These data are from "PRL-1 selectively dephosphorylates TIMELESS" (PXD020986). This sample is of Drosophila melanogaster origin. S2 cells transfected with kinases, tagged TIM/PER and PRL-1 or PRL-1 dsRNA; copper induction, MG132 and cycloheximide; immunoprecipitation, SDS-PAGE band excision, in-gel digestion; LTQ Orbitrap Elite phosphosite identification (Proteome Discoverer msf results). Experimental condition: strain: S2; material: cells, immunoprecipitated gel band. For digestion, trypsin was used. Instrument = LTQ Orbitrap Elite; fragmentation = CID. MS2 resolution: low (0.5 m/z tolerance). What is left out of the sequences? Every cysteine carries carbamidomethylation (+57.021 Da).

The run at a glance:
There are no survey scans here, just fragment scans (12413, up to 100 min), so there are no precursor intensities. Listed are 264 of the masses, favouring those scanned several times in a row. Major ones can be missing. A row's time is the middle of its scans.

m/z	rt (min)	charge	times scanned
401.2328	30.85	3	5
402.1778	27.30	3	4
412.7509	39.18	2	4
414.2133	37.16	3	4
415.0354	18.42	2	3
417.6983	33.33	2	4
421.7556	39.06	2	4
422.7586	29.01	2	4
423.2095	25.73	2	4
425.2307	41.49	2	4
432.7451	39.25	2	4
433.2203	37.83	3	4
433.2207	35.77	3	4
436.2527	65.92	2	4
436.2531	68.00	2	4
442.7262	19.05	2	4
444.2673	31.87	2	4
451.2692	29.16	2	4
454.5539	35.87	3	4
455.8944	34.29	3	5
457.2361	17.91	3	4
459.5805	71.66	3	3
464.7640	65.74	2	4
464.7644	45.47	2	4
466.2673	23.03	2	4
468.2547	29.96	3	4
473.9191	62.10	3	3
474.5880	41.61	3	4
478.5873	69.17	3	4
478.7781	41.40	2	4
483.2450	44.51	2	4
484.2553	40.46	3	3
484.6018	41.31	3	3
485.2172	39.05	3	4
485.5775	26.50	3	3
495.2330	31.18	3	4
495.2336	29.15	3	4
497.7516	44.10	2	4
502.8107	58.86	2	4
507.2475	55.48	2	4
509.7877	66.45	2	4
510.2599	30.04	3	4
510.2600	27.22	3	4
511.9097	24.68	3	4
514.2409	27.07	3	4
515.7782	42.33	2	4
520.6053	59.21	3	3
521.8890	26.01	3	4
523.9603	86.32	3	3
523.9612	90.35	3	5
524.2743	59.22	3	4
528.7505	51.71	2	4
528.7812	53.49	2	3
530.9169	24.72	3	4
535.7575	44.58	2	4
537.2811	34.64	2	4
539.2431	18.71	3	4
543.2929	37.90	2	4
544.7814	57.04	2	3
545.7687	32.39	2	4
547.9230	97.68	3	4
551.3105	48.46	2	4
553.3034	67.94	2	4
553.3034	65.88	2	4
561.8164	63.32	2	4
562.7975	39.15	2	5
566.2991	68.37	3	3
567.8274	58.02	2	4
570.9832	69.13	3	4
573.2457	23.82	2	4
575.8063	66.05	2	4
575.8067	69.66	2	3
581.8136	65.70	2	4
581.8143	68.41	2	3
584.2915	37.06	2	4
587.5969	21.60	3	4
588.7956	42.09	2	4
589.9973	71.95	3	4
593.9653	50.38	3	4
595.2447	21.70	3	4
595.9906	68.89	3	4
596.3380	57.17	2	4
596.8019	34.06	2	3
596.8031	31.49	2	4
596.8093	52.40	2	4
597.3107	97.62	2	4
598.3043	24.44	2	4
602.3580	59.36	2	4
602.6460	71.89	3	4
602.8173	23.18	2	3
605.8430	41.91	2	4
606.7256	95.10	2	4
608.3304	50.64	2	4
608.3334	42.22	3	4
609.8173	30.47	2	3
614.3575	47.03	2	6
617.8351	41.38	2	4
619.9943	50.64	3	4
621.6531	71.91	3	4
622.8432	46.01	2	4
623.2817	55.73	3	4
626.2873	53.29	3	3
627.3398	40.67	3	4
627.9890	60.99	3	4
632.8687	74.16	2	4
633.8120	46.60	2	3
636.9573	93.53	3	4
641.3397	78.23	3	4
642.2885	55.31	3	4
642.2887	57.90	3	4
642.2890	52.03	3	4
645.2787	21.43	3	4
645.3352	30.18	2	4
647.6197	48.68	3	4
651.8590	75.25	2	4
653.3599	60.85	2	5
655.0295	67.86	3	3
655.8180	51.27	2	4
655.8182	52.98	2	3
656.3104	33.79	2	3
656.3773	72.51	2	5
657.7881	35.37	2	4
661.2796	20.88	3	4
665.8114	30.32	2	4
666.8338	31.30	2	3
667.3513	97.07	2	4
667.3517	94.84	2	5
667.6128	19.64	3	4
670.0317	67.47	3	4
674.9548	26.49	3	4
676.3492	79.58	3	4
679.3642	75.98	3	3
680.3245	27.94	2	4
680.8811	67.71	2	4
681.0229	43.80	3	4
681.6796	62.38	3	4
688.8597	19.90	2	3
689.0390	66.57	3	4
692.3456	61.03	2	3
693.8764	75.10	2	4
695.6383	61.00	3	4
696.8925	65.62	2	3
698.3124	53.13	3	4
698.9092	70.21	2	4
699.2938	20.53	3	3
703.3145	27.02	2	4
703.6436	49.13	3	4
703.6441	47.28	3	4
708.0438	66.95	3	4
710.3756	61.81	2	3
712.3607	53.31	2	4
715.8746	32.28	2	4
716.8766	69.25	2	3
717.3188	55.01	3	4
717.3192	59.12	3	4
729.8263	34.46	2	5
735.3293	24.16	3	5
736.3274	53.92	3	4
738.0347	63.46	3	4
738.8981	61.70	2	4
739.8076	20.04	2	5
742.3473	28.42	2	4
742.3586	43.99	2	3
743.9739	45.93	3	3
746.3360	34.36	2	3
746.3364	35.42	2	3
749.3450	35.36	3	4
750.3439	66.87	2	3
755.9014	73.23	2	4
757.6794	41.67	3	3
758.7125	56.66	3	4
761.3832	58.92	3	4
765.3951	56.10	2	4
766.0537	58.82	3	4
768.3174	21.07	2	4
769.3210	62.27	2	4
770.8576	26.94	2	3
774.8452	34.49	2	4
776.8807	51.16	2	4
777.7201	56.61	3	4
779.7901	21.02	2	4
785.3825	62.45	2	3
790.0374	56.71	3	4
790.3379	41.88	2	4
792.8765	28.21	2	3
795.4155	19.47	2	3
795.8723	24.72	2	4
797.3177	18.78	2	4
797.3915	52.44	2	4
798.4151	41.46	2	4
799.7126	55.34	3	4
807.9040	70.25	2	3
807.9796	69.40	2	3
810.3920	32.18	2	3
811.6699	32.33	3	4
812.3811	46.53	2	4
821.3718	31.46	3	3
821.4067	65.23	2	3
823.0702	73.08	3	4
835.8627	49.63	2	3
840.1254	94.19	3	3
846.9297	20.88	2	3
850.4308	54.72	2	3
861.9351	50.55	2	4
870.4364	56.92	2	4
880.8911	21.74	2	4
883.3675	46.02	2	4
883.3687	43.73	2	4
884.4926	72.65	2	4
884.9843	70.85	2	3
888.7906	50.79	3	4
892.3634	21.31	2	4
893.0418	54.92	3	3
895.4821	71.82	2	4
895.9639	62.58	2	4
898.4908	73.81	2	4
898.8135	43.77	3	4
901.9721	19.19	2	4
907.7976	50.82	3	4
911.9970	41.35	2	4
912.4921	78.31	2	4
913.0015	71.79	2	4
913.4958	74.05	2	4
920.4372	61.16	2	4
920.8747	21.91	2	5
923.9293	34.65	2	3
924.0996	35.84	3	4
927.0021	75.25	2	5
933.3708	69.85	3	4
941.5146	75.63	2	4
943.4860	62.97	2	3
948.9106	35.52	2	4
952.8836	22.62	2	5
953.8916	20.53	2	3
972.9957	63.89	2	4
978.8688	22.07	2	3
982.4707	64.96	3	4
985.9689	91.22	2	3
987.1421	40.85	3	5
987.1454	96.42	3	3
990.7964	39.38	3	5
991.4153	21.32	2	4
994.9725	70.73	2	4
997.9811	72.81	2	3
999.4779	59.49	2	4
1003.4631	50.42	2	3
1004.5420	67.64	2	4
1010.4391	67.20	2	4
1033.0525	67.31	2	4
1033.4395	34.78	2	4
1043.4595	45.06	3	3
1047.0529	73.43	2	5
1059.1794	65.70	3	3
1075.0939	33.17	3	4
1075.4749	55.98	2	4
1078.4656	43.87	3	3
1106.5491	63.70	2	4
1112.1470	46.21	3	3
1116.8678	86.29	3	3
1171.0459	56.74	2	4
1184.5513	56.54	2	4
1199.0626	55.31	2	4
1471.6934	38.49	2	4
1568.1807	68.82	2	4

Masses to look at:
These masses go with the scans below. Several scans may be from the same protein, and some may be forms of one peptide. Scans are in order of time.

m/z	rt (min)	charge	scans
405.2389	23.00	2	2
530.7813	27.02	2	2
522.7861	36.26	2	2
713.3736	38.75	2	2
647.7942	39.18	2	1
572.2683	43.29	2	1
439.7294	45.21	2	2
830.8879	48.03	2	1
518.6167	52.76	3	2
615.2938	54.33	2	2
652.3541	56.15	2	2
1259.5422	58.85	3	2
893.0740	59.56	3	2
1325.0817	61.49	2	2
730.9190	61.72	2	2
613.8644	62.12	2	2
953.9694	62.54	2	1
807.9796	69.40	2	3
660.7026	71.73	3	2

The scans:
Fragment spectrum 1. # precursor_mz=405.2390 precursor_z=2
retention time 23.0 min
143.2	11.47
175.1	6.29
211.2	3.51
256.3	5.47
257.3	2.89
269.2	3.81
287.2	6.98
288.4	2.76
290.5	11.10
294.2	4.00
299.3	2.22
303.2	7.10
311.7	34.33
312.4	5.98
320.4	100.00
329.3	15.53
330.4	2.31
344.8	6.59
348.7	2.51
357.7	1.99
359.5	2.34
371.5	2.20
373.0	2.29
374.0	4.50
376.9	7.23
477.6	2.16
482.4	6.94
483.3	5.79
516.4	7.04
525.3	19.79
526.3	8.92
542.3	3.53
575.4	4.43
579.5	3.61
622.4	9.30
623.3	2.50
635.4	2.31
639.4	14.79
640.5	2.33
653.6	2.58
Assigned peaks: nothing assigned
Candidate peptides: no peptide assigned

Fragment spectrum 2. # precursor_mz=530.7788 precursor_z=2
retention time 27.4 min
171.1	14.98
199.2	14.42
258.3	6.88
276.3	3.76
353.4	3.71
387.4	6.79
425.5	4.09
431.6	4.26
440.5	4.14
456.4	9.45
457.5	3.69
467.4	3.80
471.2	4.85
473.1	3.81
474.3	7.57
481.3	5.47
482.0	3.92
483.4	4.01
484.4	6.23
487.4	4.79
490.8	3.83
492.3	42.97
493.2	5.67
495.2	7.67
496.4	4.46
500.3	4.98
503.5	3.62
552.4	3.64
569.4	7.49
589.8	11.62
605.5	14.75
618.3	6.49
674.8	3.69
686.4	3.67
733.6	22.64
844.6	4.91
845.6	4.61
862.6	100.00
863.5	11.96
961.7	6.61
Assigned peaks: 276.3 [y2 +EK], 492.3 [y4 +SE], 605.5 [y5 +I], 733.6 [y6 +Q], 862.6 [y7 +E], 961.7 [y8 +V], 199.2 [b2 +VV], 456.4 [b4 +EQ], 569.4 [b5 +I], 258.3 [y2-H2O], 387.4 [y3-H2O], 474.3 [y4-H2O], 844.6 [y7-H2O], 552.4 [b5-NH3], 171.1 [a2], 457.5 [b4+i], 493.2 [y4+i], 863.5 [y7+i]
Candidate peptides:
1) VVEQISEEK (99%)

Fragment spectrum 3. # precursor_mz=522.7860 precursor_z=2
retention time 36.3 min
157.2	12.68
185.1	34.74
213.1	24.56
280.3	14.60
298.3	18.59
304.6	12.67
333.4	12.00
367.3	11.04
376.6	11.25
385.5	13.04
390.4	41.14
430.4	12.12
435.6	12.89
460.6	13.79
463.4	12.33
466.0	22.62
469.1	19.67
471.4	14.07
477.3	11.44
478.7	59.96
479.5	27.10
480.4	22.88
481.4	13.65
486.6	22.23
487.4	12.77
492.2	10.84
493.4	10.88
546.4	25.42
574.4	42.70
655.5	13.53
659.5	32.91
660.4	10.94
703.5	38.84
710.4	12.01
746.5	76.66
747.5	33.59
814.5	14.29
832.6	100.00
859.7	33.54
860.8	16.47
Assigned peaks: 390.4 [y3 +NTR], 574.4 [y5 +AL], 703.5 [y6 +E], 832.6 [y7 +E], 213.1 [b2 +LV], 471.4 [b4 +EE], 655.5 [b6 +AL], 157.2 [y1-H2O], 814.5 [y7-H2O], 185.1 [a2]
Candidate peptides:
1) LVEEALNTR (99%)

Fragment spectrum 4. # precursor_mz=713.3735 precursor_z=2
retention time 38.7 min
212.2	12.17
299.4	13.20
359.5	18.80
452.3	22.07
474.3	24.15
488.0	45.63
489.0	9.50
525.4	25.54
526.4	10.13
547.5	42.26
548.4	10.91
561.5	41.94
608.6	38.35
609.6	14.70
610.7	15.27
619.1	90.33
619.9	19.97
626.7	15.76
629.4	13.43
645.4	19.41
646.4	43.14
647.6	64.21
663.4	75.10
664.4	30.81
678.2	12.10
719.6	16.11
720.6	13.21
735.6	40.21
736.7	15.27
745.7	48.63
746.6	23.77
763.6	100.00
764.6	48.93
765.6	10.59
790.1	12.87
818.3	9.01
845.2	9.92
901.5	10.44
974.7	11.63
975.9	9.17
Assigned peaks: nothing assigned
Candidate peptides: unidentified

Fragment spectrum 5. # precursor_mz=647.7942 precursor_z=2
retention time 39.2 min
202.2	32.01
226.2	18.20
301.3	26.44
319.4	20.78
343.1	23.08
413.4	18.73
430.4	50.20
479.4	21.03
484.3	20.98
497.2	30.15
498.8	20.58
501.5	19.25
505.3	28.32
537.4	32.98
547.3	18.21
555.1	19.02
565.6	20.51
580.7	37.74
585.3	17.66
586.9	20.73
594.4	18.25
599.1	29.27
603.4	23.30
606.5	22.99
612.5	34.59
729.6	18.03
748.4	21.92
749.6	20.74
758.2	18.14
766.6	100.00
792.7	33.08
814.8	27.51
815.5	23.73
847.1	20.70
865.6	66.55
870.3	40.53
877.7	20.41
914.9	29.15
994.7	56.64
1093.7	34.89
Assigned peaks: 319.4 [y3 +DGK], 537.4 [y5 +AF], 766.6 [y7 +ND], 865.6 [y8 +V], 994.7 [y9 +E], 1093.7 [y10 +V], 547.3 [y10²⁺], 202.2 [b2 +SN], 301.3 [b3 +V], 430.4 [b4 +E], 413.4 [b4-NH3], 501.5 [a5]
Candidate peptides:
1) SNVEVNDAFDGK (99%)

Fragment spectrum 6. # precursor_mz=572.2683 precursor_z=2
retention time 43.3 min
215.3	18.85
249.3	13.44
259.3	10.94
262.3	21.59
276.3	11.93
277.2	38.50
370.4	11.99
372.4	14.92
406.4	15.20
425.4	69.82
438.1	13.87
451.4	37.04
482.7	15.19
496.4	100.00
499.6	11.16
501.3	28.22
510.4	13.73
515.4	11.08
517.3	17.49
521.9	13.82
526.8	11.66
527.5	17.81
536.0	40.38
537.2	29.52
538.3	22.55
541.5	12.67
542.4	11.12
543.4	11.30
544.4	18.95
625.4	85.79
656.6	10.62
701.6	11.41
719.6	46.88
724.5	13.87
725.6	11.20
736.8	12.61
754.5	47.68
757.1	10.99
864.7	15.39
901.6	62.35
Assigned peaks: 262.3 [y2 +SR], 425.4 [y3 +Y], 496.4 [y4 +A], 625.4 [y5 +E], 754.5 [y6 +E], 901.6 [y7 +F], 451.4 [y7²⁺], 719.6 [b6], 501.3 [b4-H2O], 215.3 [a2]
Candidate peptides:
1) EIFEEAYSR (98%)

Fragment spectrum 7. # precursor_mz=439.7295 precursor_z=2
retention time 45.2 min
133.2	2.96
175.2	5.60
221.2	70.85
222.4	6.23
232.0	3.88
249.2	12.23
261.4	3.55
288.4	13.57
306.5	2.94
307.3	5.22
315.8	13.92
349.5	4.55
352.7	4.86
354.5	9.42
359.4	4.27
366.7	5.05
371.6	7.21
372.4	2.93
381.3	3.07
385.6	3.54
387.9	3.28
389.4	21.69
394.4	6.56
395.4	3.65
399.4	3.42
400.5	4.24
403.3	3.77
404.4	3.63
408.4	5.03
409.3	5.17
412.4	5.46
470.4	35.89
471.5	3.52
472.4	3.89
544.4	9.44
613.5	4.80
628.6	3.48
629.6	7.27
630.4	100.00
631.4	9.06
Assigned peaks: nothing assigned
Candidate peptides: unidentified

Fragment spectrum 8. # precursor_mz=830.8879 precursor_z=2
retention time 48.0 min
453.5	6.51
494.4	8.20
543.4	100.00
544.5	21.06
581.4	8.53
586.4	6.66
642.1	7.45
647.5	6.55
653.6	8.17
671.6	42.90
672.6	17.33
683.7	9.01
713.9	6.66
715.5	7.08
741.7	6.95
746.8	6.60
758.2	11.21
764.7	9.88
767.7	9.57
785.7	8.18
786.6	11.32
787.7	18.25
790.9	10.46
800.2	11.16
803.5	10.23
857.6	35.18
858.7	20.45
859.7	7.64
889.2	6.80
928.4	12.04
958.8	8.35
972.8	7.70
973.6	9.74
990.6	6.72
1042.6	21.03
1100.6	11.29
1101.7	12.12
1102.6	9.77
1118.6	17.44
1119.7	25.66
Assigned peaks: 543.4 [y5], 671.6 [y6 +Q], 857.6 [y7 +W], 928.4 [y8 +A], 1042.6 [y9 +N], 586.4 [y10²⁺ +E], 990.6 [b8], 1118.6 [b9 +Q], 715.5 [b6-H2O], 1100.6 [b9-H2O], 544.5 [y5+i], 672.6 [y6+i], 858.7 [y7+i]
Candidate peptides:
1) LSECENAWQPGTLR (90%)

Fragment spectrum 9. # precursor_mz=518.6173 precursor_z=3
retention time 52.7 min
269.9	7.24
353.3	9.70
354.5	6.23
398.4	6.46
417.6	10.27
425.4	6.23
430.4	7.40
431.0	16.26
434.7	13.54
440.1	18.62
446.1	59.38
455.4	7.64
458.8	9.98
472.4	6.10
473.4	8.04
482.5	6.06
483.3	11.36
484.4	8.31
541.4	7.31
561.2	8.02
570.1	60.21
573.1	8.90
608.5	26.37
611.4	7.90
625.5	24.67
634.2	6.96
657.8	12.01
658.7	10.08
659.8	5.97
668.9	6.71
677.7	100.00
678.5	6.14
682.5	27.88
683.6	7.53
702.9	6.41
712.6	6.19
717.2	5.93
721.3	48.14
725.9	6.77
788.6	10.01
Assigned peaks: 425.4 [y3 +LHR], 269.9 [y4²⁺ +L], 625.5 [y5 +S], 682.5 [y6 +G], 541.4 [y10²⁺], 570.1 [y11²⁺ +G], 634.2 [y12²⁺ +Q], 677.7 [y13²⁺ +S], 721.3 [y14²⁺ +S], 473.4 [b5], 683.6 [y6+i]
Candidate peptides:
1) LSSQGATNIGSLLHR (99%)

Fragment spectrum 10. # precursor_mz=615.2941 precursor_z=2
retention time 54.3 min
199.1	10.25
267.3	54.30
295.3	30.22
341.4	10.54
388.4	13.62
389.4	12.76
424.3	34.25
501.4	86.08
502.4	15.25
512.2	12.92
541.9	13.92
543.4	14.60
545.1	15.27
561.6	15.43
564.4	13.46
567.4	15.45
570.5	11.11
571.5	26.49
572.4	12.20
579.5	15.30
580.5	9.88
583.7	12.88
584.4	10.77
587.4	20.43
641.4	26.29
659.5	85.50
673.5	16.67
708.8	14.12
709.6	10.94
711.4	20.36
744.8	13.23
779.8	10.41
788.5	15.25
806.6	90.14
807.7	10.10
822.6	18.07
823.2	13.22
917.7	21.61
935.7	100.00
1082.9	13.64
Assigned peaks: 501.4 [y4], 659.5 [y6 +GT], 806.6 [y7 +F], 935.7 [y8 +E], 541.9 [y9²⁺ +F], 295.3 [b2 +FF], 424.3 [b3 +E], 571.5 [b4 +F], 584.4 [y5-H2O], 641.4 [y6-H2O], 711.4 [b6-H2O], 267.3 [a2], 543.4 [a4], 502.4 [y4+i], 572.4 [b4+i], 807.7 [y7+i]
Candidate peptides:
1) FFEFGTPEQK (99%)

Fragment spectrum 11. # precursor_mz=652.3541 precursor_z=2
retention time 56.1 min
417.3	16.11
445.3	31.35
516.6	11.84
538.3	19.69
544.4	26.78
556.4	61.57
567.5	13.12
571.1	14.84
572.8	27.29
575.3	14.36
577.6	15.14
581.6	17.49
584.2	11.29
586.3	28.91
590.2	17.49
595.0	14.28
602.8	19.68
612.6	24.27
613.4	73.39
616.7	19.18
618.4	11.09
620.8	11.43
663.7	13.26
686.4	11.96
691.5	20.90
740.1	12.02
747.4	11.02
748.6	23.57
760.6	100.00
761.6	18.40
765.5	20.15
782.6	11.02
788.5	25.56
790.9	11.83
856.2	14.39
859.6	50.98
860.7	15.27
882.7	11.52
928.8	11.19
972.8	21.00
Assigned peaks: 556.4 [y6], 613.4 [y7 +G], 760.6 [y8 +F], 859.6 [y9 +V], 972.8 [y10 +I], 445.3 [b4], 544.4 [b5 +V], 691.5 [b6 +F], 748.6 [b7 +G], 417.3 [a4], 761.6 [y8+i], 860.7 [y9+i]
Candidate peptides:
1) APYIVFGPPGTGK (99%)

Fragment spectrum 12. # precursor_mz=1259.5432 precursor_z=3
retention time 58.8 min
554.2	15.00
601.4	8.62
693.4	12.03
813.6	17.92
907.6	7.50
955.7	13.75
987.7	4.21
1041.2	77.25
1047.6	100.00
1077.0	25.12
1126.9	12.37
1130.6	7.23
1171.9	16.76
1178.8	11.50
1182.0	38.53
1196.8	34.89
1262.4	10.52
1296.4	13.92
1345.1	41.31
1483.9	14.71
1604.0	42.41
Assigned peaks: nothing assigned
Candidate peptides: unassigned

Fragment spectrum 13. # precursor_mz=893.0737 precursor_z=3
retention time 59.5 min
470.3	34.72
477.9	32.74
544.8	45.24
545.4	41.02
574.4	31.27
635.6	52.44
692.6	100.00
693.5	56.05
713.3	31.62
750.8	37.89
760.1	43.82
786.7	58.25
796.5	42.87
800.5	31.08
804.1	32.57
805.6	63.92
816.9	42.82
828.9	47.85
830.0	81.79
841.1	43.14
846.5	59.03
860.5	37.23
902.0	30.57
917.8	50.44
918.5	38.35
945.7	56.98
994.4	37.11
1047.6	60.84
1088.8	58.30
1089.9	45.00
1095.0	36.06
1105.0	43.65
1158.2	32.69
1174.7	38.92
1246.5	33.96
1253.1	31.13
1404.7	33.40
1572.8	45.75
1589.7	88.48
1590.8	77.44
Assigned peaks: nothing assigned
Candidate peptides: no reliable match

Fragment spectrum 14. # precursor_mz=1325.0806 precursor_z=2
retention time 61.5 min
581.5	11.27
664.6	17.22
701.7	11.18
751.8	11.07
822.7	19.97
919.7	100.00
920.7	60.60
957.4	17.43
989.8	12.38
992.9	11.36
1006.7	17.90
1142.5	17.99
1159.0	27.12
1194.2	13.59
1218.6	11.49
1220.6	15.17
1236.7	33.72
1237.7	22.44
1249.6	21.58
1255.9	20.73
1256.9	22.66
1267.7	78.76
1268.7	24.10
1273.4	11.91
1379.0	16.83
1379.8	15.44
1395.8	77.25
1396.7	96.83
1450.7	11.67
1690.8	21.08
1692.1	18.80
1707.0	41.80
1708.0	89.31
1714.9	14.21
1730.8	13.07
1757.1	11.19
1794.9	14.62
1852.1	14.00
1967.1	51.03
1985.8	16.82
Assigned peaks: 664.6 [y5], 822.7 [y7 +GT], 919.7 [y8 +P], 1006.7 [y9 +S], 1267.7 [y11 +TC], 1395.8 [y12 +Q], 1707.0 [y15 +PTI], 1194.2 [y21²⁺], 1730.8 [b15], 1249.6 [y11-H2O], 1236.7 [b11-H2O], 920.7 [y8+i], 1268.7 [y11+i]
Candidate peptides:
1) YVNCFDGSPTIQTCSPGTLFNDR (90%)

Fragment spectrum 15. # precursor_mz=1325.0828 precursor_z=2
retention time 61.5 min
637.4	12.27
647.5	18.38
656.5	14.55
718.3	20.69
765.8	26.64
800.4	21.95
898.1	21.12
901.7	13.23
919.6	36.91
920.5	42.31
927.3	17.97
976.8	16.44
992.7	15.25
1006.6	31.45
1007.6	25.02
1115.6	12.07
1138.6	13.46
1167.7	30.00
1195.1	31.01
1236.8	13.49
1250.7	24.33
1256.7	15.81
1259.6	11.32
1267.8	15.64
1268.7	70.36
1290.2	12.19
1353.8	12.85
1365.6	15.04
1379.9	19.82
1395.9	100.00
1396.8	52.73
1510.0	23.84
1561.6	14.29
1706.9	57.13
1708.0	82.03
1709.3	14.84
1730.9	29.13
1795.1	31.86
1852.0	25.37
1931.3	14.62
The same precursor as scan 14 and at about the same time. Shared peaks include scan 14's b15, y8, y9, y11, y12 and y15.
Assigned peaks: 765.8 [y6], 919.6 [y8 +PG], 1006.6 [y9 +S], 1267.8 [y11 +TC], 1395.9 [y12 +Q], 1706.9 [y15 +PTI], 1730.9 [b15], 647.5 [y5-NH3], 901.7 [y8-H2O], 1250.7 [y11-NH3], 1236.8 [b11-H2O], 656.5 [a5], 1007.6 [y9+i], 1396.8 [y12+i]
Candidate peptides:
1) YVNCFDGSPTIQTCSPGTLFNDR (90%)

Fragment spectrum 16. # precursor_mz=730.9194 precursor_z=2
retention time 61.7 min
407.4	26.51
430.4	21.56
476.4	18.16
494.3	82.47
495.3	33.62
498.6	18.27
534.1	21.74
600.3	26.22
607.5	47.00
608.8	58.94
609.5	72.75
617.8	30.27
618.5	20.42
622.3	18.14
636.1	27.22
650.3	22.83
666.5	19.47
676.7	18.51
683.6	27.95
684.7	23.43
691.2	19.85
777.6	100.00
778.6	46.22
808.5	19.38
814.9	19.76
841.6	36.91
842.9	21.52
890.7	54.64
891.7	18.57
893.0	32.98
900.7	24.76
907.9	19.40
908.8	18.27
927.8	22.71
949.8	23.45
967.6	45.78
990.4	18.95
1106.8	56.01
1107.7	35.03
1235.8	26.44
Assigned peaks: 407.4 [y3 +PYK], 494.3 [y4 +S], 607.5 [y5 +I], 777.6 [y7 +GI], 890.7 [y8 +I], 1106.8 [y10 +TD], 476.4 [y4-H2O], 666.5 [b6-H2O], 495.3 [y4+i], 778.6 [y7+i], 891.7 [y8+i], 1107.7 [y10+i]
Candidate peptides:
1) LLQTDIGIISPYK (99%)

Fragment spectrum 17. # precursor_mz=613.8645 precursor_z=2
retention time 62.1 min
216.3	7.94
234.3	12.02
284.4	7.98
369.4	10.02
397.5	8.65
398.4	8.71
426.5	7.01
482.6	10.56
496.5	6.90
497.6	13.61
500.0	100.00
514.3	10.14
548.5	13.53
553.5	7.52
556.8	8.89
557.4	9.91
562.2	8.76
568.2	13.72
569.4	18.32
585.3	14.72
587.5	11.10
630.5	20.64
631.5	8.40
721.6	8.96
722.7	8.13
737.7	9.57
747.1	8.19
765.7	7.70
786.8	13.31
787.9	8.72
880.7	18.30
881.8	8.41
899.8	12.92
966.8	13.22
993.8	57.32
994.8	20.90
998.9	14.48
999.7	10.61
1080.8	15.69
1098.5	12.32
Assigned peaks: 234.3 [y2 +SK], 630.5 [y5 +PWI], 899.8 [y7 +LR], 998.9 [y8 +V], 500.0 [y8²⁺], 557.4 [y9²⁺ +D], 880.7 [b7], 993.8 [b8 +I], 497.6 [b8²⁺], 1080.8 [b9 +S], 216.3 [y2-H2O], 631.5 [y5+i], 881.8 [b7+i], 994.8 [b8+i]
Candidate peptides:
1) LDVLRPWISK (99%)

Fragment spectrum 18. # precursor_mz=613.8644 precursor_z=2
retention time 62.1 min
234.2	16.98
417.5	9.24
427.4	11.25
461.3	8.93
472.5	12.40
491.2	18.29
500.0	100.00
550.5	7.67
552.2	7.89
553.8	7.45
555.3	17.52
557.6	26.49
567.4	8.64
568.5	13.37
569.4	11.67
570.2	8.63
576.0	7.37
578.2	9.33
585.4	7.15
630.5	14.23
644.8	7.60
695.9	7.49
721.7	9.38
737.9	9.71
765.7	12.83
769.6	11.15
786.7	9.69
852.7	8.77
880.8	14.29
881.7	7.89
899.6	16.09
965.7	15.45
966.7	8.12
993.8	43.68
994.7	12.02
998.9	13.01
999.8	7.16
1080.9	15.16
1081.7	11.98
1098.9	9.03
The same precursor as scan 17 and at about the same time. Shared peaks include scan 17's b8, b9, y2, y5, y7, y8, y8²⁺ and y9²⁺.
Assigned peaks: 234.2 [y2 +SK], 630.5 [y5 +PWI], 786.7 [y6 +R], 899.6 [y7 +L], 998.9 [y8 +V], 500.0 [y8²⁺], 557.6 [y9²⁺ +D], 880.8 [b7], 993.8 [b8 +I], 1080.9 [b9 +S], 769.6 [y6-NH3], 491.2 [y8-H2O²⁺], 852.7 [a7], 994.7 [b8+i], 999.8 [y8+i], 1081.7 [b9+i]
Candidate peptides:
1) LDVLRPWISK (99%)

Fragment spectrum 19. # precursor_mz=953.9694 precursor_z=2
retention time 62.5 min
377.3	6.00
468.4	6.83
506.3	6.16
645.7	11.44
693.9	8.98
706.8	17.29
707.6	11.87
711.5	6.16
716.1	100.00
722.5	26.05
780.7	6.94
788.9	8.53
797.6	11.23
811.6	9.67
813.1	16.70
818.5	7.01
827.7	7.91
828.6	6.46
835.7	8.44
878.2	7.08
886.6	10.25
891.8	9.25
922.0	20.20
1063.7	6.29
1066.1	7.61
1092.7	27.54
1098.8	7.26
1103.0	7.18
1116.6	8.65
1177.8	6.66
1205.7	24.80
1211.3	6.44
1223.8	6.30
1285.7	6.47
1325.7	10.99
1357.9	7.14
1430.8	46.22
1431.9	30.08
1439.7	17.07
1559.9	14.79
Assigned peaks: 377.3 [y3 +TEK], 506.3 [y4 +E], 722.5 [y6 +SE], 835.7 [y7 +L], 1092.7 [y9 +EQ], 1205.7 [y10 +L], 1430.8 [y12 +PQ], 716.1 [y12²⁺], 1559.9 [y13 +E], 780.7 [y13²⁺], 818.5 [y7-NH3], 797.6 [b7-H2O], 1431.9 [y12+i]
Candidate peptides:
1) SFIEPQLEQLSEETEK (90%)

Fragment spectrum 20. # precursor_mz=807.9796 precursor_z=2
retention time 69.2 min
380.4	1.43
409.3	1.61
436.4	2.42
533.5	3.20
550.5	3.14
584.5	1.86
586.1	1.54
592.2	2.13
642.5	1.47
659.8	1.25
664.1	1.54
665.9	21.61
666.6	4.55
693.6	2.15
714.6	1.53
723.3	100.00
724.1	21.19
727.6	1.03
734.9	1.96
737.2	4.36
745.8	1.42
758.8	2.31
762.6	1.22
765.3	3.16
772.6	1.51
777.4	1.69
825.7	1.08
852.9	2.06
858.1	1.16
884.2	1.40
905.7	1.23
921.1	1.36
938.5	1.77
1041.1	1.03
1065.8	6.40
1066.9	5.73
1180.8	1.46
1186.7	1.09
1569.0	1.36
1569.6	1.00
Assigned peaks: 758.8 [y7], 1065.8 [y10 +PPI], 723.3 [y14²⁺], 436.4 [b5], 550.5 [b6 +N], 665.9 [y13-H2O²⁺]
Candidate peptides:
1) GLPPANPPIQVLSALK (90%)

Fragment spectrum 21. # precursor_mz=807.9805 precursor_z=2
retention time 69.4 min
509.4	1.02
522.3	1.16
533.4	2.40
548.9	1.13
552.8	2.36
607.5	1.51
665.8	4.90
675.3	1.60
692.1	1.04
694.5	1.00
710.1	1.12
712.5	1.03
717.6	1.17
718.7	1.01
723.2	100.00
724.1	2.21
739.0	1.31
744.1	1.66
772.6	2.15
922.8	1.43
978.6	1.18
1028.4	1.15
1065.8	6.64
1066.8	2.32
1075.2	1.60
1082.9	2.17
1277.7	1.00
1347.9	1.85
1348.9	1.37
Assigned peaks: 1065.8 [y10], 723.2 [y14²⁺]
Candidate peptides:
1) GLPPANPPIQVLSALK (90%)

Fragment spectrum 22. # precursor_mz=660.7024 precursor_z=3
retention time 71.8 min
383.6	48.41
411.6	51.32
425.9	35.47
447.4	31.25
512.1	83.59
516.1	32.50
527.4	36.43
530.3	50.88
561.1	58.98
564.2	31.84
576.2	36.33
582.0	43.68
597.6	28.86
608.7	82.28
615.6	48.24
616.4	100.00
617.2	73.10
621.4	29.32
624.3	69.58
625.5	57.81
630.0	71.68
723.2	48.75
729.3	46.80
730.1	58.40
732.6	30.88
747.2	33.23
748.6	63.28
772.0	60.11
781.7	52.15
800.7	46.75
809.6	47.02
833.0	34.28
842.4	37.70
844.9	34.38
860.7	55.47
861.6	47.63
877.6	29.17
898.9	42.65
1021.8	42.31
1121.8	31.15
Assigned peaks: 860.7 [y7], 729.3 [y15²⁺], 842.4 [y17²⁺ +LL], 898.9 [y18²⁺ +L], 411.6 [b4], 621.4 [b6 +LP], 447.4 [b10²⁺], 1021.8 [b12 +AG], 561.1 [b13²⁺ +V]
Candidate peptides:
1) LALLLPGASGAGVINEDLEK (90%)

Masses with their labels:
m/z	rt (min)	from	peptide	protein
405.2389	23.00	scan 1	unassigned	-
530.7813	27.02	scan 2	VVEQISEEK	eIF4G2
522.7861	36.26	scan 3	LVEEALNTR	eIF4G2
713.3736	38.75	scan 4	unassigned	-
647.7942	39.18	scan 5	SNVEVNDAFDGK	eIF4G2
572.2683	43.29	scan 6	EIFEEAYSR	eIF4G2
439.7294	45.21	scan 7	unassigned	-
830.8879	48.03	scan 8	LSECENAWQPGTLR	eIF4G2
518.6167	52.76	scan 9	LSSQGATNIGSLLHR	Uncharacterized protein, isoform B (A1Z9K0)
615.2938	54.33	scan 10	FFEFGTPEQK	pum
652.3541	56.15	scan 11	APYIVFGPPGTGK	Uncharacterized protein, isoform B (A1Z9K0)
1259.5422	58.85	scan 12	unassigned	-
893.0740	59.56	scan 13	unassigned	-
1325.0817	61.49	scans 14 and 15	YVNCFDGSPTIQTCSPGTLFNDR	teq
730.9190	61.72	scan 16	LLQTDIGIISPYK	Uncharacterized protein, isoform B (A1Z9K0)
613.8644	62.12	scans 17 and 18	LDVLRPWISK	Srrm1
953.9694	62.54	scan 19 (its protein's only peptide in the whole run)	SFIEPQLEQLSEETEK	Uncharacterized protein, isoform E (M9PFQ9) (rests on one peptide)
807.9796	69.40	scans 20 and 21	GLPPANPPIQVLSALK	Uncharacterized protein, isoform B (A1Z9K0)
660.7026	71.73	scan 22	LALLLPGASGAGVINEDLEK	Srrm1

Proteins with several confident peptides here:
- Scans 2, 3, 5, 6 and 8: 5 peptides of Eukaryotic translation initiation factor 4G2, isoform A (eIF4G2, Q9VCH1). These scans cover residues 1068-1076, 1243-1256, 1684-1695, 1704-1712 and 1771-1779 of its 2072 residues.
- Scans 9, 11, 16, 20 and 21: 4 peptides of Uncharacterized protein, isoform B (EP(2)2054, A1Z9K0). These scans cover residues 104-118, 370-385, 631-643 and 934-946 of its 1333 residues.
- Scans 17, 18 and 22: 2 peptides of Serine/arginine repetitive matrix protein 1 (Srrm1, Q9VU43). These scans cover residues 42-51 and 921-940 of its 954 residues.